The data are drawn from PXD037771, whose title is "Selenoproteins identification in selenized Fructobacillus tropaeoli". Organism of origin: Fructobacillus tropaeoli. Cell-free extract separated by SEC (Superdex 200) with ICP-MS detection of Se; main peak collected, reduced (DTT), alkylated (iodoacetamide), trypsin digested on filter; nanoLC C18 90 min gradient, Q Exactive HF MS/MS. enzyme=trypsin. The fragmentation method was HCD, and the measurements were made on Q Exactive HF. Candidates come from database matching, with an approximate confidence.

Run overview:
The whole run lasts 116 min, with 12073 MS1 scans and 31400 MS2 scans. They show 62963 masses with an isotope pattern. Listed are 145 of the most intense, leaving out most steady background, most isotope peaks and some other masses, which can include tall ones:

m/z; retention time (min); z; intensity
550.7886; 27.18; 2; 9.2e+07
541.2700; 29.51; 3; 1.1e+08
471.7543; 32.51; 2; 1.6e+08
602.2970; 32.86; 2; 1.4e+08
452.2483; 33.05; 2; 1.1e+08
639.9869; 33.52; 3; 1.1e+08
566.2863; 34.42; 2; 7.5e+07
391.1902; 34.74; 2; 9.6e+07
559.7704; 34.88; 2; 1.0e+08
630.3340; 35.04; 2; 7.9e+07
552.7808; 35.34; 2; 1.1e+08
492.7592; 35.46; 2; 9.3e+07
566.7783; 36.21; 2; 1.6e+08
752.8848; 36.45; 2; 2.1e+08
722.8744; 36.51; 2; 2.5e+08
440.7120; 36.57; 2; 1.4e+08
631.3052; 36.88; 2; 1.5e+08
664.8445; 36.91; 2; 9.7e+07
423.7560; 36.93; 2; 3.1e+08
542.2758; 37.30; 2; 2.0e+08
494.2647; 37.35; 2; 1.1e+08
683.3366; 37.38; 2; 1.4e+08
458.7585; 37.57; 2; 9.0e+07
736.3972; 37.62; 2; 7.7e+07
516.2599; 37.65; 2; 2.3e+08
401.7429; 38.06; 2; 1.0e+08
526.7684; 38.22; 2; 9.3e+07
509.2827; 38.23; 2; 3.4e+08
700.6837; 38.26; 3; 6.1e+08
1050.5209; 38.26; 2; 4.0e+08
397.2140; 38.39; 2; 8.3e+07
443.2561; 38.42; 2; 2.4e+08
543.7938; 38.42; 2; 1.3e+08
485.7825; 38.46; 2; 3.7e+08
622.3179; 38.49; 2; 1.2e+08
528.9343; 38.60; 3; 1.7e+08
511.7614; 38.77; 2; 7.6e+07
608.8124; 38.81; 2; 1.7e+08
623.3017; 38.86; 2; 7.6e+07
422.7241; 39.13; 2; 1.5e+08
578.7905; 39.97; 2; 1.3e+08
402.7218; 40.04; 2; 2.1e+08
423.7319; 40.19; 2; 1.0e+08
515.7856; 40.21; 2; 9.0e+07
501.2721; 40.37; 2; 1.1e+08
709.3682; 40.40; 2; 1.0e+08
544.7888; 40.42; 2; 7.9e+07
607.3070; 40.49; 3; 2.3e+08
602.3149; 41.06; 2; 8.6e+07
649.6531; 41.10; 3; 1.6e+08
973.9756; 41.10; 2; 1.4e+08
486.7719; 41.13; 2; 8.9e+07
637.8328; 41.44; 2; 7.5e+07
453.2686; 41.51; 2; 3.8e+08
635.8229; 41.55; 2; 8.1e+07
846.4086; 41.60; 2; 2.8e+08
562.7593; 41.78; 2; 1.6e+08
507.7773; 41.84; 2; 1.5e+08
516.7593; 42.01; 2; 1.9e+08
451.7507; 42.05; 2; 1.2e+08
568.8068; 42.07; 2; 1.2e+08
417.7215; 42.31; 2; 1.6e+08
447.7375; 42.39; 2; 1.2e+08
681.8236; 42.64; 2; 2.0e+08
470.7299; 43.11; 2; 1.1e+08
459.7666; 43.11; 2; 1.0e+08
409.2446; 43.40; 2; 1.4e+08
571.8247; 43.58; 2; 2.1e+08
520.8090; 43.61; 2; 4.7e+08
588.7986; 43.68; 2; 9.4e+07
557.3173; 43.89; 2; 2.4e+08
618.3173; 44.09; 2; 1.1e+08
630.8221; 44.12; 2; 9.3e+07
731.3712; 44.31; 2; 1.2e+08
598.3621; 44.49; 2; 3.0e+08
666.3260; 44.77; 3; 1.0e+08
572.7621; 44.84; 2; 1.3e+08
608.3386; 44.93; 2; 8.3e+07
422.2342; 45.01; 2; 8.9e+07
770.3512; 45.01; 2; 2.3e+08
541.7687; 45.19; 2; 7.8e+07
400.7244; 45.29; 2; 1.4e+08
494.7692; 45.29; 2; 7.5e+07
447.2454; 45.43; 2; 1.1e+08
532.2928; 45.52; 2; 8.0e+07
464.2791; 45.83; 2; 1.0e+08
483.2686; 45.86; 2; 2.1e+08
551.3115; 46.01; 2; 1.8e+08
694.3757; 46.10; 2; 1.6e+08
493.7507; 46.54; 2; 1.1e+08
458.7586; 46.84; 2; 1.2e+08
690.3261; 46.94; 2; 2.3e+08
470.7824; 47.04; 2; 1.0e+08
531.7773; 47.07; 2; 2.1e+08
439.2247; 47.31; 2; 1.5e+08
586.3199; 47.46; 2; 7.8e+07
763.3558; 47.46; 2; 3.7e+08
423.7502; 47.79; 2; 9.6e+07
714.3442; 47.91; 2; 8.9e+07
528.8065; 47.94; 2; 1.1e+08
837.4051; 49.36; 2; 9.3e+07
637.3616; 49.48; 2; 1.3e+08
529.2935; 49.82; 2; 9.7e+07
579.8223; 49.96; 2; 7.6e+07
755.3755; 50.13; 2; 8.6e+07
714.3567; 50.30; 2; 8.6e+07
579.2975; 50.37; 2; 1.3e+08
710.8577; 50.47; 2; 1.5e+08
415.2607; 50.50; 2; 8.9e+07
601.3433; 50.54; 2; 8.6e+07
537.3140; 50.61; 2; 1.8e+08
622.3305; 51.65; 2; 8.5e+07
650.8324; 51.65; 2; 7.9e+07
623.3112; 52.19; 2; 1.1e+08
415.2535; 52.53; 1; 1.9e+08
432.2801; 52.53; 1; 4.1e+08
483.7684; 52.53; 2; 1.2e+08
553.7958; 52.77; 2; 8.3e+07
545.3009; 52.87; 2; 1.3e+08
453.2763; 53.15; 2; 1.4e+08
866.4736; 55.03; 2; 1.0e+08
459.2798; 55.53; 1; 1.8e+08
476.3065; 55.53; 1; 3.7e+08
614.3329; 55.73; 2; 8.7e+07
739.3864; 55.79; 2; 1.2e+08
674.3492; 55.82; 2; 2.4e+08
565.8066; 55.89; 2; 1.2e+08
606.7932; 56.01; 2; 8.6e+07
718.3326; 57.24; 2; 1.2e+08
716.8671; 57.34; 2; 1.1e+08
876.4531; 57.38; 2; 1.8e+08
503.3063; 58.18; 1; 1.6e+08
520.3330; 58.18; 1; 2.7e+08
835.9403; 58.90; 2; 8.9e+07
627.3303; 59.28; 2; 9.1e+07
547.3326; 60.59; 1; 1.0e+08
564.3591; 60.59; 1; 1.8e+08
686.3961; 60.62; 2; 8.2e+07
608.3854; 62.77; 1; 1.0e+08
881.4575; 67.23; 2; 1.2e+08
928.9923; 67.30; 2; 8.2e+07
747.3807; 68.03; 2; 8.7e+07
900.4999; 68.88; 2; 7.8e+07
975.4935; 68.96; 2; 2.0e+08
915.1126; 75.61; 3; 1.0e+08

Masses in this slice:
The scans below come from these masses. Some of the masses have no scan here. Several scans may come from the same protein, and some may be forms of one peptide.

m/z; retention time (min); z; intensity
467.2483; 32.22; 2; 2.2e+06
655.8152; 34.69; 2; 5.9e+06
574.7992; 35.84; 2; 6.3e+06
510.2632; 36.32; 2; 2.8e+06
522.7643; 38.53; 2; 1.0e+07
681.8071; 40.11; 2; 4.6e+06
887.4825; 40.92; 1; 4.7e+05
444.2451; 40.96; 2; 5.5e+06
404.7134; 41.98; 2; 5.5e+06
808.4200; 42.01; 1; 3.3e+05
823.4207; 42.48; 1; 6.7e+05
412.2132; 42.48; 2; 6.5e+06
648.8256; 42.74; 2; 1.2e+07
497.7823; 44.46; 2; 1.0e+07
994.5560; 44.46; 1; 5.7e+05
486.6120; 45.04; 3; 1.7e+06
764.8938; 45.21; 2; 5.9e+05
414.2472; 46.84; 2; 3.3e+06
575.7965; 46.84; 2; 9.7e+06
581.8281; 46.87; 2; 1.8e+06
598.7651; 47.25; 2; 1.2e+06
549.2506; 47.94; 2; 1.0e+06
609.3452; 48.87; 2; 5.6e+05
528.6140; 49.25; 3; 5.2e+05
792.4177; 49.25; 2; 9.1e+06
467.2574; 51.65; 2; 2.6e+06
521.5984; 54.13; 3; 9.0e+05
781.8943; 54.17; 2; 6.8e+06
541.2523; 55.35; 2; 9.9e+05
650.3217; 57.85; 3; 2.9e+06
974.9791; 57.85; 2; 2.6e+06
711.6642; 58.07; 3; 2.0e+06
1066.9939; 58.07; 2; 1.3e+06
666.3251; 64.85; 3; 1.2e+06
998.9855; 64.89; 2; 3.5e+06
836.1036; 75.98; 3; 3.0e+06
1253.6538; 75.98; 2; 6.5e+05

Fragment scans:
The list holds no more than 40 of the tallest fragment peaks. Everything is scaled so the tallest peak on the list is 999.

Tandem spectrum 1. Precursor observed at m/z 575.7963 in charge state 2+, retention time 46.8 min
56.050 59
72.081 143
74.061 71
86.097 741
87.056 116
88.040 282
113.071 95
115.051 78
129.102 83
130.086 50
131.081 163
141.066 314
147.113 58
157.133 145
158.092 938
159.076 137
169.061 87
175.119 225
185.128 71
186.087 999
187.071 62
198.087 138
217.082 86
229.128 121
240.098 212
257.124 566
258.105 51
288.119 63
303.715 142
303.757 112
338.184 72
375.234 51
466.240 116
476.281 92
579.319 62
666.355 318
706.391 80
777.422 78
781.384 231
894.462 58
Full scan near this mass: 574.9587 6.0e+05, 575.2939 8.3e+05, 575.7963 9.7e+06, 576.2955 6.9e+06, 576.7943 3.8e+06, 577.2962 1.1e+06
Peak labels: 175.119 y1+; 338.184 y2+; 466.240 y3+; 579.319 y4+; 666.355 y5+; 781.384 y6+; 894.462 y7+; 186.087 b2+; 257.124 b3+; 169.061 b2-NH3+; 240.098 b3-NH3+; 87.056 a1+; 158.092 a2+; 229.128 a3+; 157.133 internal-AL-CO; 185.128 internal-AL; 86.097 L/I immonium; 88.040 D immonium
ID: NAALDSLQYR (almost certain, 99%)
From: DUF2130 domain-containing protein (FTRO_0020900, A0A3F3HE62)

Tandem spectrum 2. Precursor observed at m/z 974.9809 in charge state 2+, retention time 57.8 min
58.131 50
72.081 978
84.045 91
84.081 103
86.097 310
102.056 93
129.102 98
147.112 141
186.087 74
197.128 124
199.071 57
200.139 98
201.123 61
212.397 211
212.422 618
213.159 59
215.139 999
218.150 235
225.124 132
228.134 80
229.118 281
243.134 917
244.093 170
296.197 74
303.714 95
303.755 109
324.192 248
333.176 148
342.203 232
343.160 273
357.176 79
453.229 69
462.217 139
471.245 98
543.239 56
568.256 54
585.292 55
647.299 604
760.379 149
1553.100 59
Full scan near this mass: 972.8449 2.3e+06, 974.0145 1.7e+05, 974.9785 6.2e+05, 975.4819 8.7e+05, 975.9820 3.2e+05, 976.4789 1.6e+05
Peak labels: 147.112 y1+; 218.150 y2+; 333.176 y3+; 462.217 y4+; 647.299 y6+; 760.379 y7+; 243.134 b2+; 342.203 b3+; 471.245 b4+; 585.292 b5+; 129.102 y1-H2O+; 200.139 y2-H2O+; 201.123 y2-NH3+; 225.124 b2-H2O+; 324.192 b3-H2O+; 453.229 b4-H2O+; 568.256 b5-NH3+; 102.056 a1+; 215.139 a2+; 186.087 internal-GQ; 213.159 internal-IV; 228.134 internal-NL; 229.118 internal-VE; 244.093 internal-EN; 343.160 internal-VEN; 357.176 internal-ENL; 72.081 V immonium; 84.045 E-H2O immonium; 84.081 K-NH3 immonium; 86.097 L/I immonium
ID: EIVENLNDYVIGQEDAK (almost certain, 99%)
From: ATP-dependent Clp protease ATP-binding subunit ClpX (clpX, A0A3F3GX74)

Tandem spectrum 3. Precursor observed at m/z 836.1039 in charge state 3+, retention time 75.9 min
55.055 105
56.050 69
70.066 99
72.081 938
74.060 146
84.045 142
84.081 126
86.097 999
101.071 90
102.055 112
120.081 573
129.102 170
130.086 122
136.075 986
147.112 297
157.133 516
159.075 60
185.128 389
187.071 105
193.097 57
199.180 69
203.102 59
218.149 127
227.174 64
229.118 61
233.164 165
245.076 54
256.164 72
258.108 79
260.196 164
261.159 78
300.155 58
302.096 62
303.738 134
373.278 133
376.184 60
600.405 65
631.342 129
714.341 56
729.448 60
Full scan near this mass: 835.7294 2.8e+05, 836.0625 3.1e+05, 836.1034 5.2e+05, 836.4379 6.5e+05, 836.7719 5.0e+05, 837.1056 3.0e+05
Peak labels: 147.112 y1+; 74.060 y1++; 260.196 y2+; 373.278 y3+; 600.405 y5+; 729.448 y6+; 185.128 b2+; 256.164 b3+; 129.102 y1-H2O+; 130.086 y1-NH3+; 157.133 a2+; 159.075 internal-AD-CO; 187.071 internal-AD; 199.180 internal-IL-CO; 203.102 internal-TT; 227.174 internal-IL; 229.118 internal-VE; 245.076 internal-ED; 258.108 internal-ADA; 300.155 internal-IAD; 302.096 internal-GED; 72.081 V immonium; 84.045 E-H2O immonium; 84.081 K-NH3 immonium; 86.097 L/I immonium; 102.055 E immonium; 136.075 Y immonium
ID: AIADATTLTEAGYVGEDVENILLK (highly likely, 90%)
From: ATP-dependent Clp protease ATP-binding subunit ClpX (clpX, A0A3F3GX74)

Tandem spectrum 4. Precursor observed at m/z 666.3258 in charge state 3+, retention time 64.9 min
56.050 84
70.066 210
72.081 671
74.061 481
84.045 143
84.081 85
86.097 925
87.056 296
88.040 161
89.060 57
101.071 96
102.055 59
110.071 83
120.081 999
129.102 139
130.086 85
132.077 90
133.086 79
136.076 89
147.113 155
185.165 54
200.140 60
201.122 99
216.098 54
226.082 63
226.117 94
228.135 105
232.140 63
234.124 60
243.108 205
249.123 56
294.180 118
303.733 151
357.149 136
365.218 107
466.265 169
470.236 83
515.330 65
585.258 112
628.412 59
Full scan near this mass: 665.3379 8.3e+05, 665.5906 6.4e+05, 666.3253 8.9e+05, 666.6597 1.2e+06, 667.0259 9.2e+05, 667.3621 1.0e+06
Peak labels: 147.113 y1+; 74.061 y1++; 294.180 y2+; 365.218 y3+; 466.265 y4+; 243.108 b2+; 357.149 b3+; 470.236 b4+; 585.258 b5+; 129.102 y1-H2O+; 130.086 y1-NH3+; 226.082 b2-NH3+; 87.056 a1+; 200.140 internal-NI-CO; 216.098 internal-TN; 228.135 internal-NI; 84.045 E-H2O immonium; 84.081 K-NH3 immonium; 86.097 L/I immonium; 88.040 D immonium; 101.071 Q immonium; 102.055 E immonium; 120.081 F immonium
ID: NQNIDITNFEDNITAFK (almost certain, 99%)
From: DUF2130 domain-containing protein (FTRO_0020900, A0A3F3HE62)

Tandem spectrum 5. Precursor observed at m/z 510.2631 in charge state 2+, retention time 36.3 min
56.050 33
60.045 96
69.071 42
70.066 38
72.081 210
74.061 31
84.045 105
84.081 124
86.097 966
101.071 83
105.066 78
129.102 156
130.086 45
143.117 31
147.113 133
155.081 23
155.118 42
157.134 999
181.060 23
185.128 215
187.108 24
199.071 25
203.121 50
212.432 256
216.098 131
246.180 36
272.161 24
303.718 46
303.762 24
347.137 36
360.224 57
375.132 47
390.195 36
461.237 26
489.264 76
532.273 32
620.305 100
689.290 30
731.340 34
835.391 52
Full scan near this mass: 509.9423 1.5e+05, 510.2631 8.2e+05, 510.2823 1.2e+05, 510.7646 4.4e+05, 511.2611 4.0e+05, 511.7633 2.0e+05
Peak labels: 147.113 y1+; 246.180 y2+; 360.224 y3+; 489.264 y4+; 620.305 y5+; 835.391 y7+; 185.128 b2+; 272.161 b3+; 129.102 y1-H2O+; 130.086 y1-NH3+; 731.340 y6-NH3+; 157.134 a2+; 216.098 internal-SQ; 347.137 internal-SQM; 375.132 internal-MEN; 60.045 S immonium; 72.081 V immonium; 84.045 E-H2O immonium; 84.081 K-NH3 immonium; 86.097 L/I immonium; 101.071 Q immonium
ID: AISQMENVK (almost certain, 99%)
From: DUF2130 domain-containing protein (FTRO_0020900, A0A3F3HE62)

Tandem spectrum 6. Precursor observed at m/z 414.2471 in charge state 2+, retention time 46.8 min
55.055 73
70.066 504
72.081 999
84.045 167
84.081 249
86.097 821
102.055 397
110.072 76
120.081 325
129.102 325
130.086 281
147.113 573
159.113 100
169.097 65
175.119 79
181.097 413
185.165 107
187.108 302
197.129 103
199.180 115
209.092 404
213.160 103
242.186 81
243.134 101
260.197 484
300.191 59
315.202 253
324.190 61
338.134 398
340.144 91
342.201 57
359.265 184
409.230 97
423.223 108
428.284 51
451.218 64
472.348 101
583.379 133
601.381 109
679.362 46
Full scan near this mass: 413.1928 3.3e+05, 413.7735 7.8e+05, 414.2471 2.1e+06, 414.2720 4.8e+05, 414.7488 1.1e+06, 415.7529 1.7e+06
Peak labels: 147.113 y1+; 260.197 y2+; 359.265 y3+; 472.348 y4+; 129.102 y1-H2O+; 130.086 y1-NH3+; 242.186 y2-H2O+; 583.379 y5-H2O+; 209.092 b2-H2O+; 338.134 b3-H2O+; 451.218 b4-H2O+; 102.055 a1+; 185.165 internal-LV-CO; 213.160 internal-LV; 243.134 internal-EL; 324.190 internal-ELV-H2O; 342.201 internal-ELV; 70.066 P immonium; 72.081 V immonium; 84.045 E-H2O immonium; 84.081 K-NH3 immonium; 86.097 L/I immonium
ID: EPELVLK (almost certain, 99%)
From: ATP-dependent Clp protease ATP-binding subunit ClpX (clpX, A0A3F3GX74)

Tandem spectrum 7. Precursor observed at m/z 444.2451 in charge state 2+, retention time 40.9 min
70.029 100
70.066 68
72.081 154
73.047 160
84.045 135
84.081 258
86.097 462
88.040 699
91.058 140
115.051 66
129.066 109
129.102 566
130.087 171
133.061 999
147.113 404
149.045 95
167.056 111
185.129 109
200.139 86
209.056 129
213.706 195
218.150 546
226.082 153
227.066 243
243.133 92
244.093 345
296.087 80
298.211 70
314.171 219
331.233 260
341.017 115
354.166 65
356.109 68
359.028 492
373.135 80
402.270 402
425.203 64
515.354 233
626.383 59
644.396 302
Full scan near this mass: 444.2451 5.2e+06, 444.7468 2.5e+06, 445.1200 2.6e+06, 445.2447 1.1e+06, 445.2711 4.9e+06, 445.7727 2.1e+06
Peak labels: 147.113 y1+; 218.150 y2+; 331.233 y3+; 402.270 y4+; 515.354 y5+; 644.396 y6+; 244.093 b2+; 373.135 b3+; 129.102 y1-H2O+; 130.087 y1-NH3+; 200.139 y2-H2O+; 626.383 y6-H2O+; 226.082 b2-H2O+; 227.066 b2-NH3+; 356.109 b3-NH3+; 88.040 a1+; 185.129 internal-LA; 243.133 internal-EL; 298.211 internal-LAL; 314.171 internal-ELA; 84.045 E-H2O immonium; 84.081 K-NH3 immonium; 86.097 L/I immonium
ID: DQELALAK (almost certain, 99%)
From: DUF2130 domain-containing protein (FTRO_0020900, A0A3F3HE62)

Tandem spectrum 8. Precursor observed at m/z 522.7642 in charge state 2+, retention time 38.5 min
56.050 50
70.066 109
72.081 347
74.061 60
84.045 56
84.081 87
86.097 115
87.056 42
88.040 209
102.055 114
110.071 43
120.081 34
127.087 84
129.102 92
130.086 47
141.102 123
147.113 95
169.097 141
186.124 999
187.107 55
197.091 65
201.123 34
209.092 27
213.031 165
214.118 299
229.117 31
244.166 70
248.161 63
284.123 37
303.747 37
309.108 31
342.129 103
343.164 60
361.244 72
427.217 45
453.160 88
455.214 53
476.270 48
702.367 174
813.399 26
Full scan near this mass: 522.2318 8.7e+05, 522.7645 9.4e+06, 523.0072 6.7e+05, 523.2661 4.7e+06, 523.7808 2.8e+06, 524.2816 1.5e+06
Peak labels: 147.113 y1+; 248.161 y2+; 361.244 y3+; 476.270 y4+; 702.367 y6+; 214.118 b2+; 343.164 b3+; 129.102 y1-H2O+; 130.086 y1-NH3+; 813.399 y7-H2O+; 197.091 b2-NH3+; 87.056 a1+; 186.124 a2+; 201.123 internal-VE-CO; 229.117 internal-VE; 342.129 internal-PED; 455.214 internal-VEPE; 70.066 P immonium; 72.081 V immonium; 74.061 T immonium; 84.045 E-H2O immonium; 84.081 K-NH3 immonium; 86.097 L/I immonium; 88.040 D immonium; 102.055 E immonium
ID: NVEPEDLTK (almost certain, 99%)
From: ATP-dependent Clp protease ATP-binding subunit ClpX (clpX, A0A3F3GX74)

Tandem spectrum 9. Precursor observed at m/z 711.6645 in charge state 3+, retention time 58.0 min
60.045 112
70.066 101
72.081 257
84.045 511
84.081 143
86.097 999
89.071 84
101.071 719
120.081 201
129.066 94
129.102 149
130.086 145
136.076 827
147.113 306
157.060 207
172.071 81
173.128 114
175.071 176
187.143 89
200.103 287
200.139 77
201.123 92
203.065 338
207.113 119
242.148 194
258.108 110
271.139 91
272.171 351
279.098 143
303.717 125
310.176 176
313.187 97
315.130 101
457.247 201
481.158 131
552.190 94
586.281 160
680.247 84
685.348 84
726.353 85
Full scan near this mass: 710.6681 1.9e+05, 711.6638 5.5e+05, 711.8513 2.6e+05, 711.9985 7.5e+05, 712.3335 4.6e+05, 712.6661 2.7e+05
Peak labels: 147.113 y1+; 310.176 y2+; 457.247 y3+; 586.281 y4+; 685.348 y5+; 203.065 b2+; 481.158 b4+; 552.190 b5+; 680.247 b6+; 129.102 y1-H2O+; 130.086 y1-NH3+; 60.045 a1+; 175.071 a2+; 200.103 internal-AQ; 242.148 internal-QL; 258.108 internal-QE; 271.139 internal-QAA; 279.098 internal-DY; 313.187 internal-AQL; 315.130 internal-DAQ; 72.081 V immonium; 84.045 E-H2O immonium; 84.081 K-NH3 immonium; 86.097 L/I immonium; 101.071 Q immonium; 120.081 F immonium; 136.076 Y immonium
ID: SDYDAQLQAAQEQVEFYK (almost certain, 99%)
From: DUF2130 domain-containing protein (FTRO_0020900, A0A3F3HE62)

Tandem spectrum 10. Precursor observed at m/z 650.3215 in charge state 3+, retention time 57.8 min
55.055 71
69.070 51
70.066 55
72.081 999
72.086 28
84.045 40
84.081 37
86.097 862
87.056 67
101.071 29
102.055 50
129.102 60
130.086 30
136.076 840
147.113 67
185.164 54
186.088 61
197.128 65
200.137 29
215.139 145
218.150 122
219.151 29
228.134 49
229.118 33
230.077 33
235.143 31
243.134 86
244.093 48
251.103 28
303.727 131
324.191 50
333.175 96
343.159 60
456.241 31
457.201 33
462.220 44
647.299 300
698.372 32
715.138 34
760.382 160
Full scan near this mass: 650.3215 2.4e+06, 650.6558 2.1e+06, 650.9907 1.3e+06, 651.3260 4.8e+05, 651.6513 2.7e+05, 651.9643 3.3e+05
The same neutral mass as scan 2, at another charge and at about the same time. Shared peaks include that scan's b2+, y1+, y2+, y3+, y4+, y6+ and y7+.
Peak labels: 147.113 y1+; 218.150 y2+; 333.175 y3+; 462.220 y4+; 647.299 y6+; 760.382 y7+; 243.134 b2+; 698.372 b6+; 129.102 y1-H2O+; 130.086 y1-NH3+; 324.191 b3-H2O+; 102.055 a1+; 215.139 a2+; 186.088 internal-GQ; 228.134 internal-NL; 229.118 internal-VE; 230.077 internal-ND; 244.093 internal-EN; 343.159 internal-VEN; 457.201 internal-NLND; 72.081 V immonium; 84.045 E-H2O immonium; 84.081 K-NH3 immonium; 86.097 L/I immonium; 87.056 N immonium; 101.071 Q immonium; 136.076 Y immonium
ID: EIVENLNDYVIGQEDAK (almost certain, 99%)
From: ATP-dependent Clp protease ATP-binding subunit ClpX (clpX, A0A3F3GX74)

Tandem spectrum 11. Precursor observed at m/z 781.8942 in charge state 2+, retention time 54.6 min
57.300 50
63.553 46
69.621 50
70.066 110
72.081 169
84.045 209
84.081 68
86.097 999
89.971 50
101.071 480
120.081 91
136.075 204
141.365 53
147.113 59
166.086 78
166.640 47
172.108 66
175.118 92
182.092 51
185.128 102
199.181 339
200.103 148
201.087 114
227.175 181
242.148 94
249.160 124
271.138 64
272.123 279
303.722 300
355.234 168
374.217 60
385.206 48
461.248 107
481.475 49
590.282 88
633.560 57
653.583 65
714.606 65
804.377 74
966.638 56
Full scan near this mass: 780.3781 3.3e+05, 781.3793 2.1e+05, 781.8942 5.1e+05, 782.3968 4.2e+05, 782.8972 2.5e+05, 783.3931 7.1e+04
Peak labels: 175.118 y1+; 374.217 y3+; 461.248 y4+; 590.282 y5+; 804.377 y7+; 227.175 b2+; 355.234 b3+; 199.181 a2+; 172.108 internal-QA-CO; 200.103 internal-QA; 242.148 internal-LQ; 271.138 internal-QAA; 72.081 V immonium; 84.045 E-H2O immonium; 86.097 L/I immonium; 101.071 Q immonium; 120.081 F immonium
ID: LLQAADFDVESAQR (almost certain, 99%)
From: ATP-dependent Clp protease ATP-binding subunit ClpX (clpX, A0A3F3GX74)

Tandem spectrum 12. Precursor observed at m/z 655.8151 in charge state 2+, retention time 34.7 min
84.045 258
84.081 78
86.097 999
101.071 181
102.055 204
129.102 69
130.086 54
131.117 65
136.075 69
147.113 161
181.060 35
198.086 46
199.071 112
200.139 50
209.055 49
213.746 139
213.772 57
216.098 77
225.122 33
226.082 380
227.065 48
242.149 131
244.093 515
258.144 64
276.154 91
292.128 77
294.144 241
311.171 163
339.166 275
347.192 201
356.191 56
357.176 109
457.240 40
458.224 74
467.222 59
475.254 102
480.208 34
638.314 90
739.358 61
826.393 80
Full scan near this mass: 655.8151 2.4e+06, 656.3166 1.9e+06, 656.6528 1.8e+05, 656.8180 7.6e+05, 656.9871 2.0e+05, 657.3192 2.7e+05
Peak labels: 147.113 y1+; 276.154 y2+; 347.192 y3+; 475.254 y4+; 638.314 y5+; 739.358 y6+; 826.393 y7+; 244.093 b2+; 357.176 b3+; 129.102 y1-H2O+; 130.086 y1-NH3+; 258.144 y2-H2O+; 457.240 y4-H2O+; 458.224 y4-NH3+; 226.082 b2-H2O+; 227.065 b2-NH3+; 339.166 b3-H2O+; 467.222 b4-H2O+; 102.055 a1+; 216.098 a2+; 242.149 internal-LQ; 292.128 internal-YQ; 356.191 internal-NLQ; 480.208 internal-QSTY; 84.045 E-H2O immonium; 84.081 K-NH3 immonium; 86.097 L/I immonium; 101.071 Q immonium; 136.075 Y immonium
ID: ENLQSTYQAEK (almost certain, 99%)
From: DUF2130 domain-containing protein (FTRO_0020900, A0A3F3HE62)

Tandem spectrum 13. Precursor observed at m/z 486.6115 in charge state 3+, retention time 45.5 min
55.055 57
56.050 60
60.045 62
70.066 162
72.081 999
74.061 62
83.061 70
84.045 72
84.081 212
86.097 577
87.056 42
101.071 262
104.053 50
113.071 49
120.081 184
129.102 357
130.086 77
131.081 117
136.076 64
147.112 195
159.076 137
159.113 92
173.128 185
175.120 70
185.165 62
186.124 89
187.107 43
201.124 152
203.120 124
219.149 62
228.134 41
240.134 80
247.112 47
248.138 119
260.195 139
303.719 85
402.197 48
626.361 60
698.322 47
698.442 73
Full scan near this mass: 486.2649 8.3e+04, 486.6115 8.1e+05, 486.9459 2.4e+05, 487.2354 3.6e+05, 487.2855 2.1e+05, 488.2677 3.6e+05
Peak labels: 147.112 y1+; 74.061 y1++; 260.195 y2+; 698.442 y6+; 159.076 b2+; 129.102 y1-H2O+; 130.086 y1-NH3+; 240.134 b3-H2O+; 131.081 a2+; 159.113 internal-SV-CO; 173.128 internal-VT-CO; 186.124 internal-GK; 187.107 internal-SV; 201.124 internal-VT; 402.197 internal-SGKE; 60.045 S immonium; 70.066 P immonium; 72.081 V immonium; 84.045 E-H2O immonium; 84.081 K-NH3 immonium; 86.097 L/I immonium
ID: ASVTSGKEPELVLK (highly likely, 90%)
From: ATP-dependent Clp protease ATP-binding subunit ClpX (clpX, A0A3F3GX74)

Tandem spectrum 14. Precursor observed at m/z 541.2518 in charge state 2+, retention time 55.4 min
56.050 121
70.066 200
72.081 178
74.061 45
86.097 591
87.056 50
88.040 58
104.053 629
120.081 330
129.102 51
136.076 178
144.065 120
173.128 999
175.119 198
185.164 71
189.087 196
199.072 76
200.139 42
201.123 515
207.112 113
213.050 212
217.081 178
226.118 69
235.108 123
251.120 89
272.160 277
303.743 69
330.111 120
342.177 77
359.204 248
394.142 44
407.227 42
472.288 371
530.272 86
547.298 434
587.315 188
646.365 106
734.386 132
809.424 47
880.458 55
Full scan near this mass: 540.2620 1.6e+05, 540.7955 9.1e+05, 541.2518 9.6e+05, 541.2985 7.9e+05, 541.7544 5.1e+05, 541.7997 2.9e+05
Peak labels: 175.119 y1+; 359.204 y3+; 472.288 y4+; 587.315 y5+; 734.386 y6+; 217.081 b2+; 342.177 y3-NH3+; 199.072 b2-H2O+; 330.111 b3-H2O+; 88.040 a1+; 189.087 a2+; 394.142 internal-MFD; 70.066 P immonium; 74.061 T immonium; 86.097 L/I immonium; 104.053 M immonium; 120.081 F immonium
ID: DTMFDIPSR (almost certain, 99%)
From: ATP-dependent Clp protease ATP-binding subunit ClpX (clpX, A0A3F3GX74)

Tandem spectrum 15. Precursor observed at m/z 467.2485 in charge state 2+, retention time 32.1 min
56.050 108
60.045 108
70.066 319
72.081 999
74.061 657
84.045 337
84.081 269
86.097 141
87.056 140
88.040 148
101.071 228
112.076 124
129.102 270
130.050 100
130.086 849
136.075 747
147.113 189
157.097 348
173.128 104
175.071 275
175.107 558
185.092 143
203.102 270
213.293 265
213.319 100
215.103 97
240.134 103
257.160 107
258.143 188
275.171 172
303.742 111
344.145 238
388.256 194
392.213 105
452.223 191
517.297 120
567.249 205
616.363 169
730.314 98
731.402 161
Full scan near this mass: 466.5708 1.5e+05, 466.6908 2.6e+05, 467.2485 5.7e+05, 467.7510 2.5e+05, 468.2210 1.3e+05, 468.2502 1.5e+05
Peak labels: 147.113 y1+; 275.171 y2+; 388.256 y3+; 517.297 y4+; 616.363 y5+; 203.102 b2+; 129.102 y1-H2O+; 130.086 y1-NH3+; 257.160 y2-H2O+; 258.143 y2-NH3+; 185.092 b2-H2O+; 74.061 a1+; 175.107 a2+; 215.103 internal-DV; 344.145 internal-DVE; 72.081 V immonium; 84.045 E-H2O immonium; 84.081 K-NH3 immonium; 86.097 L/I immonium; 88.040 D immonium; 101.071 Q immonium
ID: TTDVELQK (almost certain, 99%)
From: ATP-dependent Clp protease ATP-binding subunit ClpX (clpX, A0A3F3GX74)

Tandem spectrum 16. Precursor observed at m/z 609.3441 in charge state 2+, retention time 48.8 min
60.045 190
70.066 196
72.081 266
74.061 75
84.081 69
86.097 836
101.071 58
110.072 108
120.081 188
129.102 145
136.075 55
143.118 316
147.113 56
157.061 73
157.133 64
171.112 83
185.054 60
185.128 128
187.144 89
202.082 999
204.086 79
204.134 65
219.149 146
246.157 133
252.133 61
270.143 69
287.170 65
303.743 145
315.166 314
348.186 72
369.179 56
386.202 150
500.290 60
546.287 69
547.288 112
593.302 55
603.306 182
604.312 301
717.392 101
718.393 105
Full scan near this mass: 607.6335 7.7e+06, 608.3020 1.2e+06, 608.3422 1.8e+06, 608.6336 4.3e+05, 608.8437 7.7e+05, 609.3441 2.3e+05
Peak labels: 147.113 y1+; 204.134 y2+; 348.186 y4+; 546.287 y6+; 603.306 y7+; 202.082 b2+; 315.166 b3+; 386.202 b4+; 129.102 y1-H2O+; 185.054 b2-NH3+; 369.179 b4-NH3+; 60.045 a1+; 287.170 a3+; 143.118 internal-LG-CO; 157.133 internal-IA-CO; 171.112 internal-LG; 185.128 internal-IA; 70.066 P immonium; 74.061 T immonium; 84.081 K-NH3 immonium; 86.097 L/I immonium; 547.288 y6+ isotope; 604.312 y7+ isotope
ID: SNIALLGPTGSGK at M+3 (almost certain, 99%)
From: ATP-dependent Clp protease ATP-binding subunit ClpX (clpX, A0A3F3GX74)

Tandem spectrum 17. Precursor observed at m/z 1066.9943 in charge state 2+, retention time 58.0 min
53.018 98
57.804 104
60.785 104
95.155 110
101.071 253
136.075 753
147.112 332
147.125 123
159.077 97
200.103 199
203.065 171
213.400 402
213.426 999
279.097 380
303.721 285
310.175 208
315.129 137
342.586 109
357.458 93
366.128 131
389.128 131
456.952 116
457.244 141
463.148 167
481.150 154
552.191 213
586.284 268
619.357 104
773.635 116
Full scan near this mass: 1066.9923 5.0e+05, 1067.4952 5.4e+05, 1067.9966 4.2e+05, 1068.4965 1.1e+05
The same neutral mass as scan 9, in a different charge state and at about the same time. The peaks in common include scan 9's b2+, b4+, b5+, y1+, y2+, y3+ and y4+.
Peak labels: 147.112 y1+; 310.175 y2+; 457.244 y3+; 586.284 y4+; 203.065 b2+; 366.128 b3+; 481.150 b4+; 552.191 b5+; 463.148 b4-H2O+; 315.129 internal-DAQ; 101.071 Q immonium; 136.075 Y immonium
ID: SDYDAQLQAAQEQVEFYK (highly likely, 90%)
From: DUF2130 domain-containing protein (FTRO_0020900, A0A3F3HE62)

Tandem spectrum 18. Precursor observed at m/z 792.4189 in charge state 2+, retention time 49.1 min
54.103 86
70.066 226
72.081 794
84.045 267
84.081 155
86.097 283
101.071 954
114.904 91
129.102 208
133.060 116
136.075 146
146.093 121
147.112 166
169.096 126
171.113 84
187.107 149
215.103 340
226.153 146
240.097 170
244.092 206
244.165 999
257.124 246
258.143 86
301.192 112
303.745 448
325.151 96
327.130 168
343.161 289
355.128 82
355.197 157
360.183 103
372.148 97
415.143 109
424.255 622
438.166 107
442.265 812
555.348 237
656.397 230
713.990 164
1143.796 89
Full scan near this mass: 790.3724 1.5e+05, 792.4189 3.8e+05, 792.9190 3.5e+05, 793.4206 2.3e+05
Peak labels: 147.112 y1+; 244.165 y2+; 442.265 y4+; 555.348 y5+; 656.397 y6+; 215.103 b2+; 343.161 b3+; 129.102 y1-H2O+; 226.153 y2-H2O+; 424.255 y4-H2O+; 325.151 b3-H2O+; 187.107 a2+; 244.092 internal-DQ; 257.124 internal-QQ; 372.148 internal-DQQ; 70.066 P immonium; 72.081 V immonium; 84.045 E-H2O immonium; 84.081 K-NH3 immonium; 86.097 L/I immonium; 101.071 Q immonium
ID: VDQQSEQLTLPTPK (almost certain, 99%)
From: ATP-dependent Clp protease ATP-binding subunit ClpX (clpX, A0A3F3GX74)

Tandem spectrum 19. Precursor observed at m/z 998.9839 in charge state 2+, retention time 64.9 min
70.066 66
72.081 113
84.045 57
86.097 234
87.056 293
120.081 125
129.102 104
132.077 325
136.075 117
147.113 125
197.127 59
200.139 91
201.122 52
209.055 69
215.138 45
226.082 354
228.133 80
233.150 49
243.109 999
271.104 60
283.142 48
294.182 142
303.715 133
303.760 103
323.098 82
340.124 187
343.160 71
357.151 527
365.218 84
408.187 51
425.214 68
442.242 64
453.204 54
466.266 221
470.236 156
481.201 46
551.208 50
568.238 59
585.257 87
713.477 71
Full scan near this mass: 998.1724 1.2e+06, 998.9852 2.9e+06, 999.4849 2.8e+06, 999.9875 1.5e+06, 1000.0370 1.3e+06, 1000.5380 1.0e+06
Same neutral mass as scan 4, at another charge and at about the same time. Shared peaks include scan 4's b2+, b3+, b4+, b5+, y1+, y2+, y3+ and y4+.
Peak labels: 147.113 y1+; 294.182 y2+; 365.218 y3+; 466.266 y4+; 243.109 b2+; 357.151 b3+; 470.236 b4+; 585.257 b5+; 129.102 y1-H2O+; 226.082 b2-NH3+; 340.124 b3-NH3+; 453.204 b4-NH3+; 568.238 b5-NH3+; 87.056 a1+; 442.242 a4+; 197.127 internal-IT-H2O; 200.139 internal-NI-CO; 215.138 internal-IT; 228.133 internal-NI; 343.160 internal-NID; 84.045 E-H2O immonium; 86.097 L/I immonium; 120.081 F immonium
ID: NQNIDITNFEDNITAFK (almost certain, 99%)
From: DUF2130 domain-containing protein (FTRO_0020900, A0A3F3HE62)

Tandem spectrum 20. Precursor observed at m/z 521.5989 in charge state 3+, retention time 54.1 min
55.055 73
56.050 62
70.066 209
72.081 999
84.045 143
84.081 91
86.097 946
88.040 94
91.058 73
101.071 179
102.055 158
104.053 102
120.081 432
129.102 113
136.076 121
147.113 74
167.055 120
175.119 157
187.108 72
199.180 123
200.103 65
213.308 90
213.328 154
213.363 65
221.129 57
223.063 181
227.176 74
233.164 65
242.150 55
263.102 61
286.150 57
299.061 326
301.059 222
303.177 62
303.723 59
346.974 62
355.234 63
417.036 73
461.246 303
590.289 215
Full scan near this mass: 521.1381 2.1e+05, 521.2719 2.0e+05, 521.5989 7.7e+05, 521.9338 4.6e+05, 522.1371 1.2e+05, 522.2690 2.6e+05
Same neutral mass as scan 11, at another charge and at about the same time. Shared peaks include scan 11's b2+, b3+, y1+, y4+ and y5+.
Peak labels: 175.119 y1+; 303.177 y2+; 461.246 y4+; 590.289 y5+; 227.176 b2+; 355.234 b3+; 286.150 y2-NH3+; 199.180 a2+; 200.103 internal-QA; 242.150 internal-LQ; 263.102 internal-DF; 72.081 V immonium; 84.045 E-H2O immonium; 86.097 L/I immonium; 88.040 D immonium; 101.071 Q immonium; 102.055 E immonium; 120.081 F immonium
ID: LLQAADFDVESAQR (highly likely, 90%)
From: ATP-dependent Clp protease ATP-binding subunit ClpX (clpX, A0A3F3GX74)

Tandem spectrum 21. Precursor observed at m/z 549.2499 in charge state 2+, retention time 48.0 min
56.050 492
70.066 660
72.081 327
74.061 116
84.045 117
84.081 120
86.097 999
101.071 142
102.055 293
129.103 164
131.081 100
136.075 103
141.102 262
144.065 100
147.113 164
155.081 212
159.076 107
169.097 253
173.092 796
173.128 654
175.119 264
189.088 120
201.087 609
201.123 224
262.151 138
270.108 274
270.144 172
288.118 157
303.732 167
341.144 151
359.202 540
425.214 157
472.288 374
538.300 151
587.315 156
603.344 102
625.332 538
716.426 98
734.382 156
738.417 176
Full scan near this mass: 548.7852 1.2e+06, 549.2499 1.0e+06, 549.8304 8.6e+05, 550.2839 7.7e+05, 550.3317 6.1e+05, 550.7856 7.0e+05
Relative to scan 14, the neutral mass is about 16.00 Da heavier. Shared peaks include that scan's y1+, y3+, y4+, y5+ and y6+.
Peak labels: 175.119 y1+; 262.151 y2+; 359.202 y3+; 472.288 y4+; 587.315 y5+; 734.382 y6+; 189.088 a2+; 70.066 P immonium; 74.061 T immonium; 86.097 L/I immonium
ID: DTM[Oxidation]FDIPSR (almost certain, 99%)
From: ATP-dependent Clp protease ATP-binding subunit ClpX (clpX, A0A3F3GX74)
Likely also present: AESALSLYSR, 2+, precursor 548.78. Ions: 201.087 b2+; 288.118 b3+; 425.214 y3+; 538.300 y4+; 625.332 y5+; 738.417 y6+

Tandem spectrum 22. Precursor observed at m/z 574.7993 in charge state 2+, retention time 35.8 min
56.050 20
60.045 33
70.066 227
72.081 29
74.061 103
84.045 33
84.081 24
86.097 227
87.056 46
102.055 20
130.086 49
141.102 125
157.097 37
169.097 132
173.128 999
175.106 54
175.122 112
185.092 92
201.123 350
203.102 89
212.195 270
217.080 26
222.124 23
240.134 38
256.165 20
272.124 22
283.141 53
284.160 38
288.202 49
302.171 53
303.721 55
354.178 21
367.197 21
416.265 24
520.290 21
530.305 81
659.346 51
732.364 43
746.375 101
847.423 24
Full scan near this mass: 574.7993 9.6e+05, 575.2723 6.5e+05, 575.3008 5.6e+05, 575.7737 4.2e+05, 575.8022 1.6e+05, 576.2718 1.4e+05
Peak labels: 175.122 y1+; 288.202 y2+; 416.265 y3+; 530.305 y4+; 659.346 y5+; 746.375 y6+; 847.423 y7+; 201.123 b2+; 302.171 b3+; 284.160 b3-H2O+; 60.045 a1+; 173.128 a2+; 175.106 internal-TT-CO; 185.092 internal-TT-H2O; 203.102 internal-TT; 217.080 internal-SE; 74.061 T immonium; 84.045 E-H2O immonium; 86.097 L/I immonium; 87.056 N immonium; 102.055 E immonium
ID: SLTTSENQIR (almost certain, 99%)
From: DUF2130 domain-containing protein (FTRO_0020900, A0A3F3HE62)

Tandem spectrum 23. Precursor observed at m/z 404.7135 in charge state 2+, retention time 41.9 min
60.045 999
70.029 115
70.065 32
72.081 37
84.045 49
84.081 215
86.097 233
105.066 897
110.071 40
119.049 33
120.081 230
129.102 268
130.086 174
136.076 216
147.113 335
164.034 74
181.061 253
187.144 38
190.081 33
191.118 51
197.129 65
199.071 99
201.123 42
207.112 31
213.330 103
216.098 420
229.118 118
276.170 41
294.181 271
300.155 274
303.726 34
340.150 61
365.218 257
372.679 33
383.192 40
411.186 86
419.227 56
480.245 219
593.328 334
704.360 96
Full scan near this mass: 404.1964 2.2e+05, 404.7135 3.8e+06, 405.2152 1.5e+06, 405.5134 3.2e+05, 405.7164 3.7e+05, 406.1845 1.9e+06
Peak labels: 147.113 y1+; 294.181 y2+; 365.218 y3+; 480.245 y4+; 593.328 y5+; 216.098 b2+; 129.102 y1-H2O+; 130.086 y1-NH3+; 276.170 y2-H2O+; 704.360 y6-NH3+; 199.071 b2-NH3+; 60.045 a1+; 201.123 internal-LD-CO; 229.118 internal-LD; 300.155 internal-LDA; 84.045 Q-NH3 immonium; 84.081 K-NH3 immonium; 86.097 L/I immonium; 120.081 F immonium
ID: SQLDAFK (almost certain, 99%)
From: DUF2130 domain-containing protein (FTRO_0020900, A0A3F3HE62)

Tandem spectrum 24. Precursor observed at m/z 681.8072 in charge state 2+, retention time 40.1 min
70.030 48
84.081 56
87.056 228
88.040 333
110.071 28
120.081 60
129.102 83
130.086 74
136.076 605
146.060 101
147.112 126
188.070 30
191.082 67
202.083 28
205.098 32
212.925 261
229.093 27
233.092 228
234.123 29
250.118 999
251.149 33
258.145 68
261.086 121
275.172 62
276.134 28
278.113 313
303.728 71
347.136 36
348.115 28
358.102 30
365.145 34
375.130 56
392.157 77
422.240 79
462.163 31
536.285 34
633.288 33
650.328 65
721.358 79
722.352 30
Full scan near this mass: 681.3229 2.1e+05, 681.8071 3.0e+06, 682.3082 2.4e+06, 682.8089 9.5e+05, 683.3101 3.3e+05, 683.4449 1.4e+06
Peak labels: 147.112 y1+; 275.172 y2+; 422.240 y3+; 536.285 y4+; 650.328 y5+; 721.358 y6+; 278.113 b2+; 392.157 b3+; 129.102 y1-H2O+; 130.086 y1-NH3+; 258.145 y2-NH3+; 261.086 b2-NH3+; 375.130 b3-NH3+; 462.163 b4-NH3+; 87.056 a1+; 250.118 a2+; 202.083 internal-NS; 229.093 internal-NN; 276.134 internal-FQ; 347.136 internal-YNS-H2O; 365.145 internal-YNS; 84.081 K-NH3 immonium; 120.081 F immonium; 136.076 Y immonium
ID: NYNSYANNFQK (almost certain, 99%)
From: DUF2130 domain-containing protein (FTRO_0020900, A0A3F3HE62)

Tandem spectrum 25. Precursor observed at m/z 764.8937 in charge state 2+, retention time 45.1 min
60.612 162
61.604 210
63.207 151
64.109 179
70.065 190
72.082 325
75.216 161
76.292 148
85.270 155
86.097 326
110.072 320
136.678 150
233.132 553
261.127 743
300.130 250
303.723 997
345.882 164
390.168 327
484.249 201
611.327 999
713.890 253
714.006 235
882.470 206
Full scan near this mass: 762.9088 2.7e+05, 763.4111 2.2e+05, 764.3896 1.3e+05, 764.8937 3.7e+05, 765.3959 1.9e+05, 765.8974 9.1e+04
Peak labels: 611.327 y6+; 261.127 b2+; 390.168 b3+; 233.132 a2+; 70.065 P immonium; 72.082 V immonium; 86.097 L/I immonium
ID: M[Oxidation]LEGTIASVPPQGGR (about even, 60%)
From: ATP-dependent Clp protease ATP-binding subunit ClpX (clpX, A0A3F3GX74), if the peptide is right

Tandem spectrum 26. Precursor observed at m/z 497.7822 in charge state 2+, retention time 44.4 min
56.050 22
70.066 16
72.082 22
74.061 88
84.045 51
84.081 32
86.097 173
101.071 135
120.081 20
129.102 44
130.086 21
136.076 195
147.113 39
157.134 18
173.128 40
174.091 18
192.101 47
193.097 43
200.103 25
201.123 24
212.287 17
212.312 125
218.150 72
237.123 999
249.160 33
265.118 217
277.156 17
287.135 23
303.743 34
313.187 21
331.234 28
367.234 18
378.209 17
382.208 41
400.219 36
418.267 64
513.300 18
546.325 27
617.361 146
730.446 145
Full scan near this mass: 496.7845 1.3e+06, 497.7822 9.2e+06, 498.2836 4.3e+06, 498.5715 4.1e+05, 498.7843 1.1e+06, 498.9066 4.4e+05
Peak labels: 147.113 y1+; 218.150 y2+; 331.234 y3+; 418.267 y4+; 546.325 y5+; 617.361 y6+; 730.446 y7+; 265.118 b2+; 129.102 y1-H2O+; 130.086 y1-NH3+; 201.123 y2-NH3+; 74.061 a1+; 237.123 a2+; 200.103 internal-AQ; 249.160 internal-YL-CO; 277.156 internal-YL; 287.135 internal-AQS; 313.187 internal-LAQ; 400.219 internal-LAQS; 84.045 Q-NH3 immonium; 84.081 K-NH3 immonium; 86.097 L/I immonium; 101.071 Q immonium; 136.076 Y immonium
ID: TYLAQSLAK (almost certain, 99%)
From: ATP-dependent Clp protease ATP-binding subunit ClpX (clpX, A0A3F3GX74)

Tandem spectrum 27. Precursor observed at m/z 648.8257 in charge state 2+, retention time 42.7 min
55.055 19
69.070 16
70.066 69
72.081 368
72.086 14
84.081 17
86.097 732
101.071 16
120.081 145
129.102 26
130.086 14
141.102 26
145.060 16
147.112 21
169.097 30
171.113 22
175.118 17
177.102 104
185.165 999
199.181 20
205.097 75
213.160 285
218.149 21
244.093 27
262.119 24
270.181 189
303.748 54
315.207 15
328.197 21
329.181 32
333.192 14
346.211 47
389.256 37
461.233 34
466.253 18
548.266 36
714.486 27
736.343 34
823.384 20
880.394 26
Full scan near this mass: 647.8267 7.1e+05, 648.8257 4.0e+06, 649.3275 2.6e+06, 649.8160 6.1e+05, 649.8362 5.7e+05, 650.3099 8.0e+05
Peak labels: 147.112 y1+; 218.149 y2+; 346.211 y3+; 461.233 y4+; 548.266 y5+; 736.343 y7+; 823.384 y8+; 880.394 y9+; 213.160 b2+; 270.181 b3+; 129.102 y1-H2O+; 130.086 y1-NH3+; 328.197 y3-H2O+; 329.181 y3-NH3+; 185.165 a2+; 145.060 internal-GS; 171.113 internal-IG; 177.102 internal-GF-CO; 205.097 internal-GF; 244.093 internal-DQ; 262.119 internal-GFG; 72.081 V immonium; 84.081 K-NH3 immonium; 86.097 L/I immonium; 101.071 Q immonium; 120.081 F immonium
ID: VIGFGSSTSDQAK (almost certain, 99%)
From: ATP-dependent Clp protease ATP-binding subunit ClpX (clpX, A0A3F3GX74)

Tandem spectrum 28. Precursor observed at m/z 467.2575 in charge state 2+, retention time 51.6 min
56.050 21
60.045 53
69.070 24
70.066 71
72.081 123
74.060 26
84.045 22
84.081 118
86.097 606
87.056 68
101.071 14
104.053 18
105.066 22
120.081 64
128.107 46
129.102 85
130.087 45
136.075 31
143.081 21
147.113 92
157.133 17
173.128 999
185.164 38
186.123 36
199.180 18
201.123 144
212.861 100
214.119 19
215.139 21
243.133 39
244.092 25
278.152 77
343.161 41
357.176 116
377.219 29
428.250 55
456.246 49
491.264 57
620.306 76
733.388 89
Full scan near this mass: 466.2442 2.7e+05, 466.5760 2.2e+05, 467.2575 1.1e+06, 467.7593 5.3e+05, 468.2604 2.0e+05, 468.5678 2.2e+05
Peak labels: 147.113 y1+; 278.152 y2+; 377.219 y3+; 491.264 y4+; 620.306 y5+; 733.388 y6+; 201.123 b2+; 129.102 y1-H2O+; 130.087 y1-NH3+; 60.045 a1+; 173.128 a2+; 186.123 internal-NV-CO; 214.119 internal-NV; 215.139 internal-IE-CO; 243.133 internal-IE; 244.092 internal-EN; 343.161 internal-ENV; 357.176 internal-IEN; 456.246 internal-IENV; 72.081 V immonium; 84.045 E-H2O immonium; 84.081 K-NH3 immonium; 86.097 L/I immonium; 87.056 N immonium; 104.053 M immonium
ID: SIIENVMK (almost certain, 99%)
From: ATP-dependent Clp protease ATP-binding subunit ClpX (clpX, A0A3F3GX74)

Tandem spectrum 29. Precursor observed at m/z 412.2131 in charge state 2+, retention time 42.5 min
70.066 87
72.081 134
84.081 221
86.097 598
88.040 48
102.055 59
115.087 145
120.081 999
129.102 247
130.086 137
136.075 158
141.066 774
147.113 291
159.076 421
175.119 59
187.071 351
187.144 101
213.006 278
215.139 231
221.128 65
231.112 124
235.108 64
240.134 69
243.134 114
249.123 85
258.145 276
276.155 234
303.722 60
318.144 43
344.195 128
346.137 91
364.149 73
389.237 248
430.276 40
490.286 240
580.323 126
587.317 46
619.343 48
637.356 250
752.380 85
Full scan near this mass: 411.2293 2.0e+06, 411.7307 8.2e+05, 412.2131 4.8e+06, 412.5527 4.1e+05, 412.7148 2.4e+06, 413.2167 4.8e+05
Peak labels: 147.113 y1+; 276.155 y2+; 389.237 y3+; 490.286 y4+; 637.356 y5+; 752.380 y6+; 187.071 b2+; 129.102 y1-H2O+; 130.086 y1-NH3+; 258.145 y2-H2O+; 619.343 y5-H2O+; 159.076 a2+; 187.144 internal-TL-CO; 215.139 internal-TL; 221.128 internal-FT-CO; 231.112 internal-FT-H2O; 243.134 internal-LE; 249.123 internal-FT; 346.137 internal-DFT-H2O; 364.149 internal-DFT; 84.081 K-NH3 immonium; 86.097 L/I immonium; 88.040 D immonium; 102.055 E immonium; 120.081 F immonium
ID: ADFTLEK (almost certain, 99%)
From: DUF2130 domain-containing protein (FTRO_0020900, A0A3F3HE62)

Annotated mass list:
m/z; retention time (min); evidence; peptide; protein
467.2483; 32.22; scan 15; TTDVELQK; clpX
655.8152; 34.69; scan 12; ENLQSTYQAEK; DUF2130 domain-containing protein (A0A3F3HE62)
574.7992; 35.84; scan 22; SLTTSENQIR; DUF2130 domain-containing protein (A0A3F3HE62)
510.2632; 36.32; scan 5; AISQMENVK; DUF2130 domain-containing protein (A0A3F3HE62)
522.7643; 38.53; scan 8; NVEPEDLTK; clpX
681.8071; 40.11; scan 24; NYNSYANNFQK; DUF2130 domain-containing protein (A0A3F3HE62)
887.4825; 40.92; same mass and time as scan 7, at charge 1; DQELALAK; DUF2130 domain-containing protein (A0A3F3HE62)
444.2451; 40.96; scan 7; DQELALAK; DUF2130 domain-containing protein (A0A3F3HE62)
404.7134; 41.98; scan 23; SQLDAFK; DUF2130 domain-containing protein (A0A3F3HE62)
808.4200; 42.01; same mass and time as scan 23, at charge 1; SQLDAFK; DUF2130 domain-containing protein (A0A3F3HE62)
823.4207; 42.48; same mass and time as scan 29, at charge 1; ADFTLEK; DUF2130 domain-containing protein (A0A3F3HE62)
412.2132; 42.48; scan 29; ADFTLEK; DUF2130 domain-containing protein (A0A3F3HE62)
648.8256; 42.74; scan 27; VIGFGSSTSDQAK; clpX
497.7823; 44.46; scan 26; TYLAQSLAK; clpX
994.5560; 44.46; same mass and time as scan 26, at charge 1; TYLAQSLAK; clpX
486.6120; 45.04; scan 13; ASVTSGKEPELVLK; clpX
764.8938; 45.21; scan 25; M[Oxidation]LEGTIASVPPQGGR (uncertain); clpX, if the peptide is right
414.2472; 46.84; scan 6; EPELVLK; clpX
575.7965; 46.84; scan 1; NAALDSLQYR; DUF2130 domain-containing protein (A0A3F3HE62)
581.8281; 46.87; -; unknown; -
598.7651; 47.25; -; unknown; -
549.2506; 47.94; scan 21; DTM[Oxidation]FDIPSR; clpX
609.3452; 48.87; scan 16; SNIALLGPTGSGK at M+3; clpX
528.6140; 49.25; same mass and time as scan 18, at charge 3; VDQQSEQLTLPTPK; clpX
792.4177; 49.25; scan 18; VDQQSEQLTLPTPK; clpX
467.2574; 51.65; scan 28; SIIENVMK; clpX
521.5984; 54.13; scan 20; LLQAADFDVESAQR; clpX
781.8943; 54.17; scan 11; LLQAADFDVESAQR; clpX
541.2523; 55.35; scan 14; DTMFDIPSR; clpX
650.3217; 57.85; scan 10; EIVENLNDYVIGQEDAK; clpX
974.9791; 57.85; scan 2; EIVENLNDYVIGQEDAK; clpX
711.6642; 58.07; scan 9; SDYDAQLQAAQEQVEFYK; DUF2130 domain-containing protein (A0A3F3HE62)
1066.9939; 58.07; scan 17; SDYDAQLQAAQEQVEFYK; DUF2130 domain-containing protein (A0A3F3HE62)
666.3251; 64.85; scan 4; NQNIDITNFEDNITAFK; DUF2130 domain-containing protein (A0A3F3HE62)
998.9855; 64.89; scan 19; NQNIDITNFEDNITAFK; DUF2130 domain-containing protein (A0A3F3HE62)
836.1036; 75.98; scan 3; AIADATTLTEAGYVGEDVENILLK; clpX
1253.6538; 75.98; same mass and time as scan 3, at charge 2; AIADATTLTEAGYVGEDVENILLK; clpX

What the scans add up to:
- Scans 1, 4, 5, 7, 9, 12, 17, 19, 22, 23, 24 and 29: 10 peptides of DUF2130 domain-containing protein (FTRO_0020900, A0A3F3HE62). These scans cover residues 117-123, 188-194, 210-220, 247-254, 257-274, 419-428, 436-452, 458-468, 476-484 and 486-495 of its 533 residues.
- Scans 2, 3, 6, 8, 10, 11, 13, 14, 15, 16, 18, 20, 21, 26, 27 and 28: 13 peptides of ATP-dependent Clp protease ATP-binding subunit ClpX (clpX, A0A3F3GX74). These scans cover residues 64-94, 115-144, 151-188, 276-288, 298-306, 383-399 and 410-423 of its 428 residues. Scan 25 may belong here too.